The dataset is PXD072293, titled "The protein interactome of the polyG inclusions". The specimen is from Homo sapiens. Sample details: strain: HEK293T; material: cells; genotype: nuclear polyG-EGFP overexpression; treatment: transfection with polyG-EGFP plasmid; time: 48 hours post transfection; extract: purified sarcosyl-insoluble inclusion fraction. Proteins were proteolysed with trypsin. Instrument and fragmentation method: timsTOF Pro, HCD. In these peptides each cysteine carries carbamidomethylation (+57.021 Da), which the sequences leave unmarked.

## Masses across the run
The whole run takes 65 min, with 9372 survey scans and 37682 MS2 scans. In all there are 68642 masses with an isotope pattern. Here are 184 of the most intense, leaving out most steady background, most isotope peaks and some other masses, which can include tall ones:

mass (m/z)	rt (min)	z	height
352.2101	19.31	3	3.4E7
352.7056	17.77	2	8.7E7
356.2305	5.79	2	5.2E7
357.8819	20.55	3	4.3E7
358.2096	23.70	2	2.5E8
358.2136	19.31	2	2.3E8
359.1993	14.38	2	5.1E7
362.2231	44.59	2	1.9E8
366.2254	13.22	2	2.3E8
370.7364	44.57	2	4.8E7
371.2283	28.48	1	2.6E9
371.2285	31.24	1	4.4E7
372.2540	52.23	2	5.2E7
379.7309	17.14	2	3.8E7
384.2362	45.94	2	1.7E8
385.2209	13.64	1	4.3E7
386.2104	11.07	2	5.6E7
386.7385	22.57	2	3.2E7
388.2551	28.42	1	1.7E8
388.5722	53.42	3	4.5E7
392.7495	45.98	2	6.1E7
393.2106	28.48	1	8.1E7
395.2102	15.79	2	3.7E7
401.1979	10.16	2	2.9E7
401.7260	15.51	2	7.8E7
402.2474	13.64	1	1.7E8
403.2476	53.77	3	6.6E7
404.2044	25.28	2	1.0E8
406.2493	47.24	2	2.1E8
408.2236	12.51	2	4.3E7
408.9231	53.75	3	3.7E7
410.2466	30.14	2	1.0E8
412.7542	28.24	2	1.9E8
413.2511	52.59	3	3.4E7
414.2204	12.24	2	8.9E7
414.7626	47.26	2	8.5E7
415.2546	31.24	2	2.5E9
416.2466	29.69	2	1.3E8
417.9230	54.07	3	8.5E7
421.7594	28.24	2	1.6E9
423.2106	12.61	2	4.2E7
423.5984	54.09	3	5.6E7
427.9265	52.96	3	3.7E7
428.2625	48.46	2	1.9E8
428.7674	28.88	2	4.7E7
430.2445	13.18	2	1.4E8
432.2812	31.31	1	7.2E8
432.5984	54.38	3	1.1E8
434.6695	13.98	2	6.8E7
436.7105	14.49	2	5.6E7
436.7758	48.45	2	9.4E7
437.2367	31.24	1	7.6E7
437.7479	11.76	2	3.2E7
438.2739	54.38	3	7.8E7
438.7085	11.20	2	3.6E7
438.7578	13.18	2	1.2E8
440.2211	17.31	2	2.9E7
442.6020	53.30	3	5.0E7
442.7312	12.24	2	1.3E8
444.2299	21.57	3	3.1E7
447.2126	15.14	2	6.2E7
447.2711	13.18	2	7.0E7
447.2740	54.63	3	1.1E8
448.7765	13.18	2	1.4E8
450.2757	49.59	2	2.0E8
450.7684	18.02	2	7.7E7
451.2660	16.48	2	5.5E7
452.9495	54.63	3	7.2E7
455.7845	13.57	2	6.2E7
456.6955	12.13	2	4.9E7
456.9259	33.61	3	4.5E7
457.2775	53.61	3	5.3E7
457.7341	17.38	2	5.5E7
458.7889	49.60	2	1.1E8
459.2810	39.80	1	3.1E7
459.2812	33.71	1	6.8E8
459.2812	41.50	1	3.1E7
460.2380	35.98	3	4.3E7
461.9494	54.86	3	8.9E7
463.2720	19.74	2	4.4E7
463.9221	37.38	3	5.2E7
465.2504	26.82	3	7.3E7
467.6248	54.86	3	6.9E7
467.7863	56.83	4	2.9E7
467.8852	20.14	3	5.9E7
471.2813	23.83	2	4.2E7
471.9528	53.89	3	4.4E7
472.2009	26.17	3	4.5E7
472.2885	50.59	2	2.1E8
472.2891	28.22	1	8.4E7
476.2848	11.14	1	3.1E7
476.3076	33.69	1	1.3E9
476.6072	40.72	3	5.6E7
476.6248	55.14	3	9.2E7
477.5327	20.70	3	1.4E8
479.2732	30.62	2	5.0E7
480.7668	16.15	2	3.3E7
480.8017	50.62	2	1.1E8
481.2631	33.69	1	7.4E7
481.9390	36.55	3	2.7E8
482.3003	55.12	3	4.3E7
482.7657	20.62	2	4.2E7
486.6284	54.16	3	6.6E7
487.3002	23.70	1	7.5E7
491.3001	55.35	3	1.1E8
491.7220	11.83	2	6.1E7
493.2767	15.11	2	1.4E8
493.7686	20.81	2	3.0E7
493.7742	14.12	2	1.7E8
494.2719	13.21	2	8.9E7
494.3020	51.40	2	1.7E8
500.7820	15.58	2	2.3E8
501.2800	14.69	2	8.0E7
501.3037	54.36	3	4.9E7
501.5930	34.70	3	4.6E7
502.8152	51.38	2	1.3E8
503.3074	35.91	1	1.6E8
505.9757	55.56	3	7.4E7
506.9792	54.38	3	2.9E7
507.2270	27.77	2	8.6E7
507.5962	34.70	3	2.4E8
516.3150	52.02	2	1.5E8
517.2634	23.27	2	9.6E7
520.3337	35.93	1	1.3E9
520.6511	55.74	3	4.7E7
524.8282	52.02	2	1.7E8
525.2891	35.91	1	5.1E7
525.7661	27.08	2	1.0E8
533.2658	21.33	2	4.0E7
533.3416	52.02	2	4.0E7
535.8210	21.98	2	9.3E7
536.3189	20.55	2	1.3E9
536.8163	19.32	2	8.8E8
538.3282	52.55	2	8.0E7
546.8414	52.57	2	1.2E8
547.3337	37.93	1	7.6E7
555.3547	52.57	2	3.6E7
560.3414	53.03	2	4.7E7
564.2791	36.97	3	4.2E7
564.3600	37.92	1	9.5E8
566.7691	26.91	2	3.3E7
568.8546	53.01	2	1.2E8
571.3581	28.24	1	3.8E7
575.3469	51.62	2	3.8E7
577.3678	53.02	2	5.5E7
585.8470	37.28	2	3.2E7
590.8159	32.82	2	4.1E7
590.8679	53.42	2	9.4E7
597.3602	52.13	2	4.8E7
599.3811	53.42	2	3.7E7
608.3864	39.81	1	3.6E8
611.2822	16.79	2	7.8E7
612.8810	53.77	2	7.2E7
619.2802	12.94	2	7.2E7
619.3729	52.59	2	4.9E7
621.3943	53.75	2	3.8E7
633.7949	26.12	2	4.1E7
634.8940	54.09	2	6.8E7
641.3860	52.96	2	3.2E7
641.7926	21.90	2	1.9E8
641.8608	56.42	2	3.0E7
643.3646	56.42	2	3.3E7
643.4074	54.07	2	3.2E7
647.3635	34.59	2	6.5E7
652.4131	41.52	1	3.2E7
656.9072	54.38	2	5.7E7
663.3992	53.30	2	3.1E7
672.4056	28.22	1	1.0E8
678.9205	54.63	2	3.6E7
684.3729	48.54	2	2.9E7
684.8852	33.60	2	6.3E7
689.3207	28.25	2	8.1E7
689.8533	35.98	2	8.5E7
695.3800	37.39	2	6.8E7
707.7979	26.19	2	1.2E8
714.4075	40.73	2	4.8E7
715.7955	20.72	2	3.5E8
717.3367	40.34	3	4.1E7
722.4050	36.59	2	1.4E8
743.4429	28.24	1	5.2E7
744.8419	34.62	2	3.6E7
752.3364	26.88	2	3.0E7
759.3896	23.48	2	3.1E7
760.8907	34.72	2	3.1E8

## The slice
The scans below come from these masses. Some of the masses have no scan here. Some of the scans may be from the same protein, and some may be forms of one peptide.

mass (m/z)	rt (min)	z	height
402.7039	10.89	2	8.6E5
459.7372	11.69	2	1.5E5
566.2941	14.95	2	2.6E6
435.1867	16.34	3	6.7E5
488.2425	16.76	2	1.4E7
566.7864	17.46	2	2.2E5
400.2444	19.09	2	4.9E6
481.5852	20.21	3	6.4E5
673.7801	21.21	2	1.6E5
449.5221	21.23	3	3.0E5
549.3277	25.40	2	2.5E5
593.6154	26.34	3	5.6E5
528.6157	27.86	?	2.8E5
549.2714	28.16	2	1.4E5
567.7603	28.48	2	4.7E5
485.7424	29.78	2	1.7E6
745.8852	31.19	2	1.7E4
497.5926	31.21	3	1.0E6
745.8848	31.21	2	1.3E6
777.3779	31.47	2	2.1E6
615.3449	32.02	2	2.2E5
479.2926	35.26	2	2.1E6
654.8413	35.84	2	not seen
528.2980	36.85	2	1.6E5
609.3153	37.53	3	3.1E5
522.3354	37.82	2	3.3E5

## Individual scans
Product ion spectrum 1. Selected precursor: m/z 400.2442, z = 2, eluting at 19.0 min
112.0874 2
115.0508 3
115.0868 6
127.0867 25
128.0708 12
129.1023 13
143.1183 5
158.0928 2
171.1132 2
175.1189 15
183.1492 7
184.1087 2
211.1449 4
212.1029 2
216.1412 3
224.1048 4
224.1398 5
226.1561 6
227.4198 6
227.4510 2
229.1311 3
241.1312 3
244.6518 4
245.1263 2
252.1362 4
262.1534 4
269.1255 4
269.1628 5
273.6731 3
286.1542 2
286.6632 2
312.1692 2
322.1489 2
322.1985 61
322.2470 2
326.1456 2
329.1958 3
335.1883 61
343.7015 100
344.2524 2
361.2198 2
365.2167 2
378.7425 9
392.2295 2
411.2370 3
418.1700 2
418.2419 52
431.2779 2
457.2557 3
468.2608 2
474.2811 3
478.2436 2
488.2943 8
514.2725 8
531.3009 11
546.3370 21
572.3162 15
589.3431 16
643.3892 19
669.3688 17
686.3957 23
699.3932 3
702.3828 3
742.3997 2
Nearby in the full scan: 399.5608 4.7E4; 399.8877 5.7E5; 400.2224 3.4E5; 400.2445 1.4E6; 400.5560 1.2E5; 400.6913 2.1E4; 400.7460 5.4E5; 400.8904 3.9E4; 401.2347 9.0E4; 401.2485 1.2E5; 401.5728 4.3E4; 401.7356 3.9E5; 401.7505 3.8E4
Suggested sequence: IPK[+43.0058]GVSR (90%)
Source protein: Large ribosomal subunit protein eL29 (RPL29, P47914)
Marked peaks:
Imm-R-NH3	112.0874
y1-NH3	158.0928
y1	175.1189
a2	183.1492
b2	211.1449
internal K[+43.0058]G	229.1311
y2-NH3	245.1263
y2	262.1534
internal PK[+43.0058]	269.1628
y5-NH3++	286.6632
y6-NH3++	335.1883
y6++	343.7015
y3	361.2198
b3-NH3	365.2167
y4	418.2419
y5-NH3	572.3162
y5	589.3431
y6-NH3	669.3688
y6	686.3957

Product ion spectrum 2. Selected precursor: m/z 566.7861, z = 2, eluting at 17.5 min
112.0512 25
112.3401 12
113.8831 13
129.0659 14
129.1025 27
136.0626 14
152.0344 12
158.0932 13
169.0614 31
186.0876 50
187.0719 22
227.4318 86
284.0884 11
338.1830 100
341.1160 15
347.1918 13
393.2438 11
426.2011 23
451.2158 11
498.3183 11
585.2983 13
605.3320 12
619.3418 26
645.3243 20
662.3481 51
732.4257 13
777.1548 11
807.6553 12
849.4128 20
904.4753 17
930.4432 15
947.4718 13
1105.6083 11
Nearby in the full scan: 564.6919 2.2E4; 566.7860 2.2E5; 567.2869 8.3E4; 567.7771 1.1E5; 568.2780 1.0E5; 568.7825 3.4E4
Suggested sequence: GQDGIGSK[+43.0058]AEK (40%); or anything else (60%)
Source protein: Poly [ADP-ribose] polymerase 1 (PARP1, P09874), if the peptide is right
Marked peaks:
y1-H2O	129.1025
a2	158.0932
b2-NH3	169.0614
b2	186.0876
b3-NH3	284.0884
b4-NH3	341.1160
y3	347.1918
y5	605.3320
y6-NH3	645.3243
y6	662.3481
y9-NH3	930.4432
y9	947.4718

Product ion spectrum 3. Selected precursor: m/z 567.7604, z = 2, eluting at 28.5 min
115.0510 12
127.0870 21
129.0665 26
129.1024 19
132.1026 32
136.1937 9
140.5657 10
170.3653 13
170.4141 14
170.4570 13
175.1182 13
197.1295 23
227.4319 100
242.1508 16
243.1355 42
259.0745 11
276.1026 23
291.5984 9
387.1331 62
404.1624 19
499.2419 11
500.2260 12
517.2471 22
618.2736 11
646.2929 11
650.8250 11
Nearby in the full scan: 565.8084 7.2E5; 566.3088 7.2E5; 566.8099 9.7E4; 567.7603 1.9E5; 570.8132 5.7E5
Suggested sequence: QM[+15.9949]QLEDGGQL (99%)
Source protein: Ribosome biogenesis protein SLX9 homolog (SLX9, Q9NSI2)
Marked peaks:
internal GG	115.0510
y1	132.1026
y2-H2O	242.1508
y2-NH3	243.1355
b2-NH3	259.0745
b2	276.1026
b3-NH3	387.1331
b3	404.1624
b4	517.2471
y6	618.2736
b5	646.2929

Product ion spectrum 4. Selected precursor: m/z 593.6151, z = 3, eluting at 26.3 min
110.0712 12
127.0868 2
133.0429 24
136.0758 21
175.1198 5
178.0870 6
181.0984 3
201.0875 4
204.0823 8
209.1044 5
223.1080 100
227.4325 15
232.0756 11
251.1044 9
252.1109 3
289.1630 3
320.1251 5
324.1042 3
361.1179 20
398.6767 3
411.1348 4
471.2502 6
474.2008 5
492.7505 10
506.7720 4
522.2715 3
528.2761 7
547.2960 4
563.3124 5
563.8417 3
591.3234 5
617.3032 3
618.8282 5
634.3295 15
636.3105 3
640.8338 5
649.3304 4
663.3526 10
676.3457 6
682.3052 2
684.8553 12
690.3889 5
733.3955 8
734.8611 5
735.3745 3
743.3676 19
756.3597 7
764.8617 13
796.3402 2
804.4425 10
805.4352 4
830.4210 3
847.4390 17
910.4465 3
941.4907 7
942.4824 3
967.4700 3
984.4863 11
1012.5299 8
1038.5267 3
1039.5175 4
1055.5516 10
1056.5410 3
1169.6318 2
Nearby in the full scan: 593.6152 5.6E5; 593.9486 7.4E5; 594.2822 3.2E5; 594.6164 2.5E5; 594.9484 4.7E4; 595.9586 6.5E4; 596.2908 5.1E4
Suggested sequence: SYCAEIAHNVSSK[+43.0058]NR (85%); or anything else (15%)
Source protein: Large ribosomal subunit protein eL32 (RPL32, P62910)
Marked peaks:
Imm-H	110.0712
Imm-C(cam)	133.0429
Imm-Y	136.0758
y1	175.1198
internal AE	201.0875
internal CA-CO	204.0823
internal AH	209.1044
a2	223.1080
internal CA	232.0756
b2	251.1044
internal HN	252.1109
y2	289.1630
internal YC	324.1042
internal CAE	361.1179
b3	411.1348
internal CAEI	474.2008
y8++	492.7505
y9++	528.2761
y4	547.2960
y5-NH3	617.3032
y5	634.3295
y11++	649.3304
y12-NH3++	676.3457
y12++	684.8553
y6	733.3955
y13-NH3++	756.3597
y13++	764.8617
y7-NH3	830.4210
y7	847.4390
y8-NH3	967.4700
y8	984.4863
y9-NH3	1038.5267
y9	1055.5516

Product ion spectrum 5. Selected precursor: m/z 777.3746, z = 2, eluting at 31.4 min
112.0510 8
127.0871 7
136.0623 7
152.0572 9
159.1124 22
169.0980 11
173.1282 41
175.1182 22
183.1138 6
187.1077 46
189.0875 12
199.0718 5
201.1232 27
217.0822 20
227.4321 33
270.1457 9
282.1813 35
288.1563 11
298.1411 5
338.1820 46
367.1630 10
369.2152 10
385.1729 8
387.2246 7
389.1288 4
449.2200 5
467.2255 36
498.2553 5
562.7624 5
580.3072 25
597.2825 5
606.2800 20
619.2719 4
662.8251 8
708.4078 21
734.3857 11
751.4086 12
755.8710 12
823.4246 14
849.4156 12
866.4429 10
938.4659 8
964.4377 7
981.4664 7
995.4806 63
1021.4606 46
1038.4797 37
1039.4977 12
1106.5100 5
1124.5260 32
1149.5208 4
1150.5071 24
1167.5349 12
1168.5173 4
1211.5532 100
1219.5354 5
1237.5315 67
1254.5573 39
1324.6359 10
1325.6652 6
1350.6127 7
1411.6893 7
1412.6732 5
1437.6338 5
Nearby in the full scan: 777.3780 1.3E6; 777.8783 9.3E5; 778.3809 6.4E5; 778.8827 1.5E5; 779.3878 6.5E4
Suggested sequence: unknown

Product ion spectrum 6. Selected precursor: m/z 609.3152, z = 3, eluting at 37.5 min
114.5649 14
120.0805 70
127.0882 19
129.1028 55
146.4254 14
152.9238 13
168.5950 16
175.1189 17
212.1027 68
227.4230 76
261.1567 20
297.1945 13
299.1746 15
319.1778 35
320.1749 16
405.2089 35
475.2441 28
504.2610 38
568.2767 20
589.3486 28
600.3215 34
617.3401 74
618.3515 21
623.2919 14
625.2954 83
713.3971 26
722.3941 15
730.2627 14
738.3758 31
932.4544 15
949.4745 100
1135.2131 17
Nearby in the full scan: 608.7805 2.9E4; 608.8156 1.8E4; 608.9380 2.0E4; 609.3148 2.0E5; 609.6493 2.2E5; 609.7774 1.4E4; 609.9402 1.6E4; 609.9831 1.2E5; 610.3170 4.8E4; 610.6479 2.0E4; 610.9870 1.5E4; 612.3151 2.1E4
Suggested sequence: FK[+43.0058]GQILM[+15.9949]PNIGYGSNK (85%); or anything else (15%)
Source protein: Large ribosomal subunit protein eL32 (RPL32, P62910)
Marked peaks:
Imm-F	120.0805
y1-H2O	129.1028
internal PN	212.1027
y2	261.1567
internal GQI	299.1746
b2	319.1778
y4	405.2089
y9++	475.2441
b4	504.2610
y5	568.2767
a5	589.3486
b5-NH3	600.3215
b5	617.3401
y6	625.2954
b6-NH3	713.3971
y7	738.3758
y9-NH3	932.4544
y9	949.4745

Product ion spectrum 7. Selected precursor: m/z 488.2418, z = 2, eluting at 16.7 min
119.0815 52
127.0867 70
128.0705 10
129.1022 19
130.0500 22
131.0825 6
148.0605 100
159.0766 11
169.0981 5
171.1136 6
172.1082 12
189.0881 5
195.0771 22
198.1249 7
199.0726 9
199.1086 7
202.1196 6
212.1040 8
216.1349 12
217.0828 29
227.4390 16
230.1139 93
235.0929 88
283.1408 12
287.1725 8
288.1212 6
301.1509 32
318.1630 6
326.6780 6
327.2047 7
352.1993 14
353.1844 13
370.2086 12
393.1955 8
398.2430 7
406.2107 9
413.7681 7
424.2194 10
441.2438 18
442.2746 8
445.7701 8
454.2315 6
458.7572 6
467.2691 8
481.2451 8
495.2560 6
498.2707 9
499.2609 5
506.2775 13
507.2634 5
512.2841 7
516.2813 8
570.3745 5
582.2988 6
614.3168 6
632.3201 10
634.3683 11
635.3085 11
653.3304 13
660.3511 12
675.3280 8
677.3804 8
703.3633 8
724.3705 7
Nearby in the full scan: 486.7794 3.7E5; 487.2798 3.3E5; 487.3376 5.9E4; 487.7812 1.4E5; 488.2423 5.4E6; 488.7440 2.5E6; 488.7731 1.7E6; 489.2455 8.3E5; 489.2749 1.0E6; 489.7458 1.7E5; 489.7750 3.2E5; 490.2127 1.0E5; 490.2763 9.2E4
Suggested sequence: TQAPTK[+43.0058]ASE (90%)
Source protein: Large ribosomal subunit protein eL29 (RPL29, P47914)
Marked peaks:
y1-H2O	130.0500
internal AS-CO	131.0825
y1	148.0605
internal AS	159.0766
internal AP	169.0981
internal PT-CO	171.1136
internal PT	199.1086
a2	202.1196
b2-H2O	212.1040
y2-H2O	217.0828
b2	230.1139
y2	235.0929
b3-H2O	283.1408
y3-H2O	288.1212
b3	301.1509
b6-H2O++	326.6780
internal PTK[+43.0058]-H2O	352.1993
internal PTK[+43.0058]	370.2086
internal APTK[+43.0058]	441.2438
b5-H2O	481.2451
b6-NH3	653.3304
y6	675.3280
b7-NH3	724.3705

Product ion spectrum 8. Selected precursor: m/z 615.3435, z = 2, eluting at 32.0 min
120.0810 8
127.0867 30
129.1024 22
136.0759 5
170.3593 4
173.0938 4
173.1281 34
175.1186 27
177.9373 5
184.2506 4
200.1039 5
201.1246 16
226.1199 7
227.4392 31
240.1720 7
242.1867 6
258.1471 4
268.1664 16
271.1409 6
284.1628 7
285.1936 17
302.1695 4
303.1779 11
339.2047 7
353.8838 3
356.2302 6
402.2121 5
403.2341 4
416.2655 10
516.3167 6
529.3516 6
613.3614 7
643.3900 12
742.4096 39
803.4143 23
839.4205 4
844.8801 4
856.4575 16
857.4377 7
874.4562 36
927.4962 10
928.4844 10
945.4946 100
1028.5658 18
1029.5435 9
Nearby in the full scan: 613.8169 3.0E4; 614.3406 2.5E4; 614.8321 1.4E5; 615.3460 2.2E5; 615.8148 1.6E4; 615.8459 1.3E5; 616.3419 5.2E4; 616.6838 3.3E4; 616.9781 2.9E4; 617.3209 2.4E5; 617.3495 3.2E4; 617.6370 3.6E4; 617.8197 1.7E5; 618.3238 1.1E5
Suggested sequence: LK[+43.0058]AACNLLQR (85%); or anything else (15%)
Source protein: ATP-dependent 6-phosphofructokinase, platelet type (PFKP, Q01813)
Marked peaks:
y1	175.1186
b2-NH3	268.1664
b2	285.1936
y2	303.1779
b3-NH3	339.2047
b3	356.2302
y6++	402.2121
y3	416.2655
y4	529.3516
y5	643.3900
y6	803.4143
y7-NH3	857.4377
y7	874.4562
b8	927.4962
y8-NH3	928.4844
y8	945.4946

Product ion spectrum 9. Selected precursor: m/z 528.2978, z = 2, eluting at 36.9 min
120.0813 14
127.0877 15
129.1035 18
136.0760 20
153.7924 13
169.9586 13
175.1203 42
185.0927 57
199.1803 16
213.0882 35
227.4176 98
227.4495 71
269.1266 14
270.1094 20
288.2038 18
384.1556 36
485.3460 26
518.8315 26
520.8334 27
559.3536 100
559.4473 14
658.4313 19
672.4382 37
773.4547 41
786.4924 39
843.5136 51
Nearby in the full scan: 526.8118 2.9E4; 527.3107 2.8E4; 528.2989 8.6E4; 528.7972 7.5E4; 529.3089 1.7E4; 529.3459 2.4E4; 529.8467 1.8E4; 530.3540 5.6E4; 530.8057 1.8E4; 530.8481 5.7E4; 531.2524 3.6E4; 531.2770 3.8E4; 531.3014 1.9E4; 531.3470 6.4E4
Suggested sequence: DPGNLGTILR (99%)
Source protein: rRNA methyltransferase 3, mitochondrial (MRM3, Q9HC36)
Marked peaks:
y1	175.1203
a2	185.0927
b2	213.0882
internal PGN	269.1266
b3	270.1094
y2	288.2038
b4	384.1556
y5	559.3536
y6	672.4382
y7	786.4924
y8	843.5136

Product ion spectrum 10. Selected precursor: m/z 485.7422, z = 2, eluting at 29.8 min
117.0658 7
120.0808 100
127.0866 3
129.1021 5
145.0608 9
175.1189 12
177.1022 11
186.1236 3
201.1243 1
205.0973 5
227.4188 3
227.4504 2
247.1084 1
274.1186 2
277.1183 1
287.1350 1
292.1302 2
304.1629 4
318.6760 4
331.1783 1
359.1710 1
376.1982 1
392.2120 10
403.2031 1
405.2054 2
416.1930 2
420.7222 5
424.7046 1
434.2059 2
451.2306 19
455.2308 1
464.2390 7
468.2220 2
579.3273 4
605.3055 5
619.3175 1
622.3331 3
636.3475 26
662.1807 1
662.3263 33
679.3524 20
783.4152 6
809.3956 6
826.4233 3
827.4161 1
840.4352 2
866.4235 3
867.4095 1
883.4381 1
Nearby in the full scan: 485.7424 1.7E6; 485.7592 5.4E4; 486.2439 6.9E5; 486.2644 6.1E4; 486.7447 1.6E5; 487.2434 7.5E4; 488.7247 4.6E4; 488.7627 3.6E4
Suggested sequence: SGFGK[+43.0058]FER (75%); or [+43.0058]-SGFGKFER (15%)
The fragments leave the site open.
Source protein: ATP-dependent RNA helicase DDX3X (DDX3X, O00571)
Marked peaks, taking the likeliest candidate:
a2	117.0658
Imm-F	120.0808
b2	145.0608
y1	175.1189
internal GF-CO	177.1022
internal GF	205.0973
b3-H2O	274.1186
internal FE	277.1183
y2-NH3	287.1350
b3	292.1302
y2	304.1629
y5-H2O++	331.1783
internal FGK[+43.0058]	376.1982
y6-NH3++	405.2054
y3-NH3	434.2059
y3	451.2306
y4-NH3	605.3055
y4	622.3331
y5-NH3	662.3263
y5	679.3524
y6-NH3	809.3956
y6	826.4233
y7-NH3	866.4235
y7	883.4381

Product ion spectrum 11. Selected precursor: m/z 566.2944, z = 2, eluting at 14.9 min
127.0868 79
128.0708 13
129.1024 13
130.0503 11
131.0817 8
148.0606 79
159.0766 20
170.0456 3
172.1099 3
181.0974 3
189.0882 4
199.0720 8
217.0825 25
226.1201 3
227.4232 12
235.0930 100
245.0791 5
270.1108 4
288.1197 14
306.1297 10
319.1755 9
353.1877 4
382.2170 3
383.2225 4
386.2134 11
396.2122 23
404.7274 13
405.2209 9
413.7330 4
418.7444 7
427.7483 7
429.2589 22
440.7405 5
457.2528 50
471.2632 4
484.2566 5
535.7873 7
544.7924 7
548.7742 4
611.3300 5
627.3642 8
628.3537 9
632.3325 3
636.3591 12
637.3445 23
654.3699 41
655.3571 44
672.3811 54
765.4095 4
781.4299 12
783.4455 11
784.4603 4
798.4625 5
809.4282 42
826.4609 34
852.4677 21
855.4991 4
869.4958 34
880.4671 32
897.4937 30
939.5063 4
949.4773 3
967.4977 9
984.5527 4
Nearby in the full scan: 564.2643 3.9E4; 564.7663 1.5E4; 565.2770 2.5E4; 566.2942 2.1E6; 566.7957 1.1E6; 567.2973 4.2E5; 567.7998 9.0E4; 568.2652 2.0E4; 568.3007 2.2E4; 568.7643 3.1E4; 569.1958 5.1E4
Compared with scan 7, this peptide measures about 156.11 Da heavier. Shared peaks include that scan's y1 and y2. Shifted by that mass: scan 7's b2 to 386.2134 (b3 here), b3 to 457.2528 (b4 here).
Suggested sequence: RTQAPTK[+43.0058]ASE (90%)
Source protein: Large ribosomal subunit protein eL29 (RPL29, P47914)
Marked peaks:
y1-H2O	130.0503
internal AS-CO	131.0817
y1	148.0606
internal AS	159.0766
y2-H2O	217.0825
y2	235.0930
y3-H2O	288.1197
y3	306.1297
b6-H2O++	319.1755
b3	386.2134
b7-H2O++	404.7274
b7-NH3++	405.2209
b7++	413.7330
a4	429.2589
b8-NH3++	440.7405
b4	457.2528
b9-NH3++	484.2566
b6-H2O	637.3445
b6	655.3571
a7	798.4625
b7-NH3	809.4282
b7	826.4609
a8	869.4958
b8-NH3	880.4671
b8	897.4937
b9-NH3	967.4977

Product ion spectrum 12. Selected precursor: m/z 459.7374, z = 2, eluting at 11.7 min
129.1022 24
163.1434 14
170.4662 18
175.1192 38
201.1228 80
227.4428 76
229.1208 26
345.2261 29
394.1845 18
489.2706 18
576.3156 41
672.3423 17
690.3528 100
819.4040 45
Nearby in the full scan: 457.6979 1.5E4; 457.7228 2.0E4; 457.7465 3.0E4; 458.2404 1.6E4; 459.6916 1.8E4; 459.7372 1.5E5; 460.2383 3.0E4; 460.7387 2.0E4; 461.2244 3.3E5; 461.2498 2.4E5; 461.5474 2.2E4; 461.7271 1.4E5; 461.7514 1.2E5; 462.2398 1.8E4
Suggested sequence: VENSNTVR (99%)
Source protein: Zinc finger MYM-type protein 3 (ZMYM3, Q14202)
Marked peaks:
y1	175.1192
a2	201.1228
b2	229.1208
y4	489.2706
y5	576.3156
y6-H2O	672.3423
y6	690.3528
y7	819.4040

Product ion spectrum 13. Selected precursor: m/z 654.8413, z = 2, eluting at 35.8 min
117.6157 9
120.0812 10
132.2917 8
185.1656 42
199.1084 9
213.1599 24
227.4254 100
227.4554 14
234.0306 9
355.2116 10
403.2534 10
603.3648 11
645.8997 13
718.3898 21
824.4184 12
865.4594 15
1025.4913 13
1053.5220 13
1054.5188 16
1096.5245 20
Suggested sequence: VIACFDSLK[+43.0058]GR (85%); or anything else (15%)
Source protein: Muscleblind-like protein 1 (MBNL1, Q9NR56) (or a close relative)
Marked peaks:
Imm-F	120.0812
a2	185.1656
b2	213.1599
y5	603.3648
y6	718.3898
y7	865.4594
y8	1025.4913
y9	1096.5245

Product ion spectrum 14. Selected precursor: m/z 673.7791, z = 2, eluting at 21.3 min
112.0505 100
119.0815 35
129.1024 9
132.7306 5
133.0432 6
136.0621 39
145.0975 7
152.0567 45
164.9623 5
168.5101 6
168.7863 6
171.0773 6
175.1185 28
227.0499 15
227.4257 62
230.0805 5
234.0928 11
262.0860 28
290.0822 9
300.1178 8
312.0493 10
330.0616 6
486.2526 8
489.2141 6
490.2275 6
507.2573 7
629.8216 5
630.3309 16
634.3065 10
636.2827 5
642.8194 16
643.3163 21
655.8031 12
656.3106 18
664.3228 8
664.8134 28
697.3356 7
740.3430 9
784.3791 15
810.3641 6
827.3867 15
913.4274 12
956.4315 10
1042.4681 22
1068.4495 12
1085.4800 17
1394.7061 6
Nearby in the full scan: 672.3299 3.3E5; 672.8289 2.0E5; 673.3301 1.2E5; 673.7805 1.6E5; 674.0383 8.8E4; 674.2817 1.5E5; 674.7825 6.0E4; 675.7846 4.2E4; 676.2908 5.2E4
Suggested sequence: TCEESSFCK[+43.0058]R (80%); or anything else (20%)
Source protein: Neutral alpha-glucosidase AB (GANAB, Q14697), if the peptide is right
Marked peaks:
Imm-C(cam)	133.0432
y1	175.1185
a2	234.0928
b2	262.0860
y3-NH3	489.2141
y4-NH3	636.2827
y5	740.3430
y6-NH3	810.3641
y6	827.3867
y7	956.4315
y8-NH3	1068.4495
y8	1085.4800

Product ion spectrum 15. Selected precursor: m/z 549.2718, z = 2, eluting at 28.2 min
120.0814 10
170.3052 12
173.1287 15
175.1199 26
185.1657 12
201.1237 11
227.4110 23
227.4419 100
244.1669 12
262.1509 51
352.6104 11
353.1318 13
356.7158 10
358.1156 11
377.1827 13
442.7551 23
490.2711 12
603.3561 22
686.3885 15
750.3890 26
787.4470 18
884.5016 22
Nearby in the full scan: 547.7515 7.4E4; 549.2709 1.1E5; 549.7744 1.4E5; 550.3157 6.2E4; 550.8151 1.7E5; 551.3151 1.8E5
Suggested sequence: LSM[+15.9949]M[+15.9949]LLDSR (99%)
Source protein: Nucleolar protein 6 (NOL6, Q9H6R4)
Marked peaks:
a2	173.1287
y1	175.1199
b2	201.1237
y2	262.1509
y3	377.1827
y4	490.2711
y5	603.3561
y6-CH4SO	686.3885
y6	750.3890

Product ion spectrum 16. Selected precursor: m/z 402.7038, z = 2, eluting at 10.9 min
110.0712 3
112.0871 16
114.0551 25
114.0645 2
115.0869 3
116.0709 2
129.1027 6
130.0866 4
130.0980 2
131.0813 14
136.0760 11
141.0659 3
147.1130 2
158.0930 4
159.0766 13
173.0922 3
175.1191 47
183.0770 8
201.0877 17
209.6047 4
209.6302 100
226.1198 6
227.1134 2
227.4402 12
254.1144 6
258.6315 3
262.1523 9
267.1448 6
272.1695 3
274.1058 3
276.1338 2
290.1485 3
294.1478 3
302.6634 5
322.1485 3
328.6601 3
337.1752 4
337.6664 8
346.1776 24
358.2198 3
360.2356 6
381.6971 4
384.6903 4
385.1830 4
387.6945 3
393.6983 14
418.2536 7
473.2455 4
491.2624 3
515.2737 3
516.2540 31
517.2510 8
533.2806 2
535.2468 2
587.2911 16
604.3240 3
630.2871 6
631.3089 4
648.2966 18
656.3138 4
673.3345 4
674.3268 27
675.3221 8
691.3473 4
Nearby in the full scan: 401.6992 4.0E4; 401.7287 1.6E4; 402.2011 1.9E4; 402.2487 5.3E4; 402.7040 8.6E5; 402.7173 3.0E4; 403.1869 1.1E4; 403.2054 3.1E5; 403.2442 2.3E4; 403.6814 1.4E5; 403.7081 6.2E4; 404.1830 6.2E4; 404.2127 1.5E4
Suggested sequence: [+42.0106]-ASADSRR (99%)
Source protein: Signal recognition particle receptor subunit beta (SRPRB, Q9Y5M8)
Marked peaks:
Imm-R-NH3	112.0871
b1	114.0551
internal SA-CO	131.0813
internal SA-H2O	141.0659
y1-NH3	158.0930
internal SA	159.0766
a2	173.0922
y1	175.1191
b2-H2O	183.0770
b2	201.0877
b3-H2O	254.1144
y4-NH3++	258.6315
y4++	267.1448
internal SAD	274.1058
y5-NH3++	294.1478
y5++	302.6634
y6-H2O++	337.1752
y6-NH3++	337.6664
y6++	346.1776
p-H2O++	393.6983
y3	418.2536
y4-H2O	515.2737
y4-NH3	516.2540
y4	533.2806
y5-NH3	587.2911
y5	604.3240
b6	630.2871
y6-H2O	673.3345
y6-NH3	674.3268
y6	691.3473

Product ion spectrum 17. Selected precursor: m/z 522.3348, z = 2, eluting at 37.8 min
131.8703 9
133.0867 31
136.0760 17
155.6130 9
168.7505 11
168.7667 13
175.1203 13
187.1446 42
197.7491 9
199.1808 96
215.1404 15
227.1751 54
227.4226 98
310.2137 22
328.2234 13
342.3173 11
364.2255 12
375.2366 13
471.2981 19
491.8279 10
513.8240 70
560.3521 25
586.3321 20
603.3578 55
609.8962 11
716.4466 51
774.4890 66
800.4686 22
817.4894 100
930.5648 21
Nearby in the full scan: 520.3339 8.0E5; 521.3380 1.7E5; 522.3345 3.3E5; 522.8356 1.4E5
Suggested sequence: ILTLGK[+43.0058]LSR (90%)
Source protein: Poly [ADP-ribose] polymerase 1 (PARP1, P09874)
Marked peaks:
y1	175.1203
internal LT-CO	187.1446
a2	199.1808
internal LT	215.1404
b2	227.1751
b3-H2O	310.2137
b3	328.2234
y3	375.2366
p-NH3++	513.8240
y5-NH3	586.3321
y5	603.3578
y6	716.4466
y7-NH3	800.4686
y7	817.4894
y8	930.5648

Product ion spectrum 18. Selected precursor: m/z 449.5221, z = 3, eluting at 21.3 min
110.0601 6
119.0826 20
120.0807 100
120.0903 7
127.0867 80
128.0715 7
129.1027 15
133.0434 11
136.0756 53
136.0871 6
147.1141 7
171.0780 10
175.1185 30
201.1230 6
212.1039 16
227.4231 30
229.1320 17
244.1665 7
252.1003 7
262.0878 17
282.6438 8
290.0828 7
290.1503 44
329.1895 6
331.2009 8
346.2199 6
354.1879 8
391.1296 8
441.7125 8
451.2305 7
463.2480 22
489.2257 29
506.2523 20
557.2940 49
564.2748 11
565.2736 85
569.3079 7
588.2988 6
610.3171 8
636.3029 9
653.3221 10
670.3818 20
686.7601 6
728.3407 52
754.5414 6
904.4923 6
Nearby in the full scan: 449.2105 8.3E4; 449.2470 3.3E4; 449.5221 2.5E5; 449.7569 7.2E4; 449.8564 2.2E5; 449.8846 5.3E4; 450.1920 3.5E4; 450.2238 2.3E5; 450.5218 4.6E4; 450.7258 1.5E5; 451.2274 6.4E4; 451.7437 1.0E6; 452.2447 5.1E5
Suggested sequence: TCEESSFCK[+43.0058]R (90%)
Source protein: Neutral alpha-glucosidase AB (GANAB, Q14697)
Marked peaks:
Imm-F	120.0807
Imm-C(cam)	133.0434
y1	175.1185
b2	262.0878
y2-NH3	329.1895
y2	346.2199
b3	391.1296
y3-NH3	489.2257
y3	506.2523
y4-NH3	636.3029
y4	653.3221

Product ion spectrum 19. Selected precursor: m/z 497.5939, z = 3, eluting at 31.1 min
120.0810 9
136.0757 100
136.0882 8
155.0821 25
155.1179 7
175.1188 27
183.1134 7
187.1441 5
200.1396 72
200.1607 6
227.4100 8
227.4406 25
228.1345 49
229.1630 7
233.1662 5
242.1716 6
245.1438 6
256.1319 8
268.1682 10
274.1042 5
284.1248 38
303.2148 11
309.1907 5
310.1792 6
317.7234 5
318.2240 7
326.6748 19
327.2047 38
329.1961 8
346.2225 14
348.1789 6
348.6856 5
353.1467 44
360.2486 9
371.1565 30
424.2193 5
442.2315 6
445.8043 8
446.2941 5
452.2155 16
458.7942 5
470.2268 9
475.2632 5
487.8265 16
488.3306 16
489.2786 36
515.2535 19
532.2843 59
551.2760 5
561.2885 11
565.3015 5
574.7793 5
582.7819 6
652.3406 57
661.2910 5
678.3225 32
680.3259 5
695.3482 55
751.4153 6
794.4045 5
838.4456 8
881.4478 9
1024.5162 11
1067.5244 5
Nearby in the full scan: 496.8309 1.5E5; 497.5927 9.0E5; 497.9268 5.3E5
Suggested sequence: NLVPGESVYGEK[+43.0058]R (90%)
Source protein: rRNA 2'-O-methyltransferase fibrillarin (FBL, P22087)
Marked peaks:
Imm-Y	136.0757
internal PG	155.0821
y1	175.1188
a2	200.1396
b2	228.1345
internal GES	274.1042
internal PGE	284.1248
b3-H2O	309.1907
b3-NH3	310.1792
b3	327.2047
y2-NH3	329.1961
y2	346.2225
y5++	348.1789
internal PGES	371.1565
internal PGESV	470.2268
y3	475.2632
y4-NH3	515.2535
y4	532.2843
y10++	582.7819
y5-NH3	678.3225
b7-NH3	680.3259
y5	695.3482
y6	794.4045
y7	881.4478
y9	1067.5244

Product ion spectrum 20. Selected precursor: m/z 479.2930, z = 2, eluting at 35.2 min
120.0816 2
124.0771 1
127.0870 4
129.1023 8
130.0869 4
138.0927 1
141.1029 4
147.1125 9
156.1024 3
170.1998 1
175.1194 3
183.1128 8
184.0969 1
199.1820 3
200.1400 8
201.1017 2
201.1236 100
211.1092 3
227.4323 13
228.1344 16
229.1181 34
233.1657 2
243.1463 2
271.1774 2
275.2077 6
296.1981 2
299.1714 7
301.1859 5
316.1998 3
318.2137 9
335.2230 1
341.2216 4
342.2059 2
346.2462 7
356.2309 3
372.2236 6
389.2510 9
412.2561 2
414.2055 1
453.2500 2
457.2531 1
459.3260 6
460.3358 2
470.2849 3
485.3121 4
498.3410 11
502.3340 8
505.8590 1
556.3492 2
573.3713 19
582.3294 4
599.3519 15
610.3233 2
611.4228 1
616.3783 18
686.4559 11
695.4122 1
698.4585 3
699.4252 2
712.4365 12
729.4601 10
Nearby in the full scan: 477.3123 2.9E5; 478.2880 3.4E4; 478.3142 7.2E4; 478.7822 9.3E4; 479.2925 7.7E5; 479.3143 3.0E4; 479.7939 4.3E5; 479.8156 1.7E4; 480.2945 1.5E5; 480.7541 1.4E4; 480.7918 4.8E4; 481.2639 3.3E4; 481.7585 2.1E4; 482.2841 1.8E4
Suggested sequence: DLINLAK[+43.0058]K (90%)
Source protein: rRNA 2'-O-methyltransferase fibrillarin (FBL, P22087)
Marked peaks:
y1-H2O	129.1023
y1-NH3	130.0869
y1	147.1125
internal IN-CO	200.1400
a2	201.1236
b2-H2O	211.1092
internal IN	228.1344
b2	229.1181
internal AK[+43.0058]	243.1463
internal NLA	299.1714
y2-NH3	301.1859
y2	318.2137
b3	342.2059
internal LAK[+43.0058]	356.2309
y3-NH3	372.2236
y3	389.2510
internal INLA	412.2561
p-H2O++	470.2849
y4-NH3	485.3121
y4	502.3340
y5-NH3	599.3519
y5	616.3783
y6-NH3	712.4365
y6	729.4601

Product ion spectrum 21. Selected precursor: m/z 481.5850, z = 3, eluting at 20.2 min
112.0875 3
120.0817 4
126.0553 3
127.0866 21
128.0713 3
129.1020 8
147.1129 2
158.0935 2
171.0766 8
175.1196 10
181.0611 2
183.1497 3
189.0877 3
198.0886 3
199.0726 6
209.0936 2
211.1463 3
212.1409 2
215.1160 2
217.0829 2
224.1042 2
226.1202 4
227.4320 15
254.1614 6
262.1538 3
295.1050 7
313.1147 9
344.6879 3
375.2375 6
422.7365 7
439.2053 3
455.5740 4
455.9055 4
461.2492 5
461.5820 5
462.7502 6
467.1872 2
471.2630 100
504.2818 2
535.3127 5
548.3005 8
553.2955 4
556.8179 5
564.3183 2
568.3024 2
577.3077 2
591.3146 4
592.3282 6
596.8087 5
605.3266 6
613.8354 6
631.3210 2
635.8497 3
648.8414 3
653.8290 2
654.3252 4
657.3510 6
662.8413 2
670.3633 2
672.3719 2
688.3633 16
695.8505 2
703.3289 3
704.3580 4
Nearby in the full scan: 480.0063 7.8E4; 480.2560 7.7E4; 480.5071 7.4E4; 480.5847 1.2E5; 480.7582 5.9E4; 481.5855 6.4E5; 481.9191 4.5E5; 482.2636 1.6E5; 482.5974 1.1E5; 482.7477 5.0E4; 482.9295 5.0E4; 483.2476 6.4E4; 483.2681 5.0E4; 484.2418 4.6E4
Suggested sequence: ESNK[+43.0058]PRPSELSR (90%)
Source protein: Ribosome biogenesis protein SLX9 homolog (SLX9, Q9NSI2)
Marked peaks:
Imm-R-NH3	112.0875
y1-NH3	158.0935
y1	175.1196
a2	189.0877
b2-H2O	199.0726
b2	217.0829
internal PR	254.1614
y2	262.1538
b3-H2O	313.1147
y6++	344.6879
y3	375.2375
y7++	422.7365
y8-NH3++	462.7502
y8++	471.2630
y4	504.2818
y9-NH3++	548.3005
y9++	556.8179
y5	591.3146
y10-NH3++	605.3266
y10++	613.8354
y11-NH3++	648.8414
y11++	657.3510
y6-H2O	670.3633
y6	688.3633

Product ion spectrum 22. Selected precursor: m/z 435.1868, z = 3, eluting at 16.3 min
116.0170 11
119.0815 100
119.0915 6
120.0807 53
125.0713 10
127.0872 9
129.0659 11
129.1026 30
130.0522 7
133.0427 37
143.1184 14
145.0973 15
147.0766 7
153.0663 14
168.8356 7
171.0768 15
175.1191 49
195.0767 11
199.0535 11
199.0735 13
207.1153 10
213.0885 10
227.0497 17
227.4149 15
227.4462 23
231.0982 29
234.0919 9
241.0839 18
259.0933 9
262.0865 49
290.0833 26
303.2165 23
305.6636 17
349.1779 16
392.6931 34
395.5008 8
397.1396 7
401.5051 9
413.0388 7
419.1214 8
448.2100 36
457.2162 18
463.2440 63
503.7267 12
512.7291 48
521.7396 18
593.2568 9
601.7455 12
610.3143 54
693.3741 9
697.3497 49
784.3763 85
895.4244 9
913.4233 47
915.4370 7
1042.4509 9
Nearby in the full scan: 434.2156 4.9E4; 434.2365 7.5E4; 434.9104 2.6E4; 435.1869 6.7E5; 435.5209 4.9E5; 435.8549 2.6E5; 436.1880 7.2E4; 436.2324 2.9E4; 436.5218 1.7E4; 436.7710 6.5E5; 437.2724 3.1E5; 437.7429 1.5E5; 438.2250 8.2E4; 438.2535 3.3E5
Compared with scan 18, the neutral mass is about 43.01 Da lighter. Recurring here: scan 18's b2 and y1. Moved by the same mass: scan 18's y2 to 303.2165, y3 to 463.2440, y4 to 610.3143.
Suggested sequence: TCEESSFCKR (99%)
Source protein: Neutral alpha-glucosidase AB (GANAB, Q14697)
Marked peaks:
Imm-F	120.0807
Imm-C(cam)	133.0427
y1	175.1191
internal EE-CO	231.0982
a2	234.0919
internal EE-H2O	241.0839
internal EE	259.0933
b2	262.0865
internal CE	290.0833
y2	303.2165
y4++	305.6636
y5++	349.1779
y6++	392.6931
y9+++	401.5051
internal CEE	419.1214
y7-H2O++	448.2100
y7++	457.2162
y3	463.2440
y8-H2O++	512.7291
y8++	521.7396
y9++	601.7455
y4	610.3143
y5	697.3497
y6	784.3763
y7-H2O	895.4244
y7	913.4233
y8	1042.4509

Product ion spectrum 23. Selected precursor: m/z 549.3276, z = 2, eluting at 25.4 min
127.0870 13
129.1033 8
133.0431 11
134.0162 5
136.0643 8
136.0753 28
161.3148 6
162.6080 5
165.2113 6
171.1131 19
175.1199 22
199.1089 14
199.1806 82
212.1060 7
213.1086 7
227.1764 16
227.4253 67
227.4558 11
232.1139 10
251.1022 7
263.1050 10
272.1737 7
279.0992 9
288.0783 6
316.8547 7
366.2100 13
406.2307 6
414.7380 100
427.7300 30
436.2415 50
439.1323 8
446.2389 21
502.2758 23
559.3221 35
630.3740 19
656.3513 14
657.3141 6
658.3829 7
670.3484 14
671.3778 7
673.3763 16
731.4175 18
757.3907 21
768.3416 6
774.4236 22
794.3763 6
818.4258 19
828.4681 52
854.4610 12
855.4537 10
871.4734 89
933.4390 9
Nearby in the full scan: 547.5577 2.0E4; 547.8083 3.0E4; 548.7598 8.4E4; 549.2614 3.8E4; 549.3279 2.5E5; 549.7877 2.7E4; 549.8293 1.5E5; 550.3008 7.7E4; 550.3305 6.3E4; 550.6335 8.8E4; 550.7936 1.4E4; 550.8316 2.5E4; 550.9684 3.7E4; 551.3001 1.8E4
Suggested sequence: LLPTK[+43.0058]NNVR (90%)
Source protein: Nucleolar protein 6 (NOL6, Q9H6R4)
Marked peaks:
y1	175.1199
a2	199.1806
b2	227.1764
y7-NH3++	427.7300
y7++	436.2415
y4	502.2758
y5-NH3	656.3513
y5	673.3763
y6-NH3	757.3907
y6	774.4236
y7	871.4734

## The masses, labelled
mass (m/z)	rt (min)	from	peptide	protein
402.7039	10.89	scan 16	[+42.0106]-ASADSRR	SRPRB
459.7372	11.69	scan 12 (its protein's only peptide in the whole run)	VENSNTVR	ZMYM3 (rests on one peptide)
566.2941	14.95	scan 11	RTQAPTK[+43.0058]ASE	RPL29
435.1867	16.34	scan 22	TCEESSFCKR	GANAB
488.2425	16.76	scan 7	TQAPTK[+43.0058]ASE	RPL29
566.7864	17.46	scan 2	GQDGIGSK[+43.0058]AEK (only a guess)	PARP1, if the peptide is right
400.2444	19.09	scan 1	IPK[+43.0058]GVSR	RPL29
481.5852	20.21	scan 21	ESNK[+43.0058]PRPSELSR	SLX9
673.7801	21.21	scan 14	TCEESSFCK[+43.0058]R (uncertain)	GANAB, if the peptide is right
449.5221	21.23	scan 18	TCEESSFCK[+43.0058]R	GANAB
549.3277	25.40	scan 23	LLPTK[+43.0058]NNVR	NOL6
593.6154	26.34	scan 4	SYCAEIAHNVSSK[+43.0058]NR	RPL32
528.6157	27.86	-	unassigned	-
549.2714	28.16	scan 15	LSM[+15.9949]M[+15.9949]LLDSR	NOL6
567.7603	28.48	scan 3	QM[+15.9949]QLEDGGQL	SLX9
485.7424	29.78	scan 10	SGFGK[+43.0058]FER (site uncertain)	DDX3X
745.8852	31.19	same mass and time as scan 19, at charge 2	NLVPGESVYGEK[+43.0058]R	FBL
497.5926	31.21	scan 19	NLVPGESVYGEK[+43.0058]R	FBL
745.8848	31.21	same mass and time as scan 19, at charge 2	NLVPGESVYGEK[+43.0058]R	FBL
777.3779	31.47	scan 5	unassigned	-
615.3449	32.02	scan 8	LK[+43.0058]AACNLLQR	PFKP
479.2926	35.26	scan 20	DLINLAK[+43.0058]K	FBL
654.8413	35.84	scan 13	VIACFDSLK[+43.0058]GR	MBNL1 (or a close relative)
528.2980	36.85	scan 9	DPGNLGTILR	MRM3
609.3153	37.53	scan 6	FK[+43.0058]GQILM[+15.9949]PNIGYGSNK	RPL32
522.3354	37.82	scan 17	ILTLGK[+43.0058]LSR	PARP1

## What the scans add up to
- Scans 1, 7 and 11: 3 peptides of Large ribosomal subunit protein eL29 (RPL29, P47914). These scans cover residues 85-91 and 150-159 of its 159 residues.
- Scans 3 and 21: 2 peptides of Ribosome biogenesis protein SLX9 homolog (SLX9, Q9NSI2). These scans cover residues 169-180 and 221-230 of its 230 residues.
- Scans 4 and 6: 2 peptides of Large ribosomal subunit protein eL32 (RPL32, P62910). These scans cover residues 49-64 and 94-108 of its 135 residues.
- Scans 15 and 23: 2 peptides of Nucleolar protein 6 (NOL6, Q9H6R4). These scans cover residues 267-275 and 443-451 of its 1146 residues.
- Scans 19 and 20: 2 peptides of rRNA 2'-O-methyltransferase fibrillarin (FBL, P22087). These scans cover residues 110-122 and 199-206 of its 321 residues.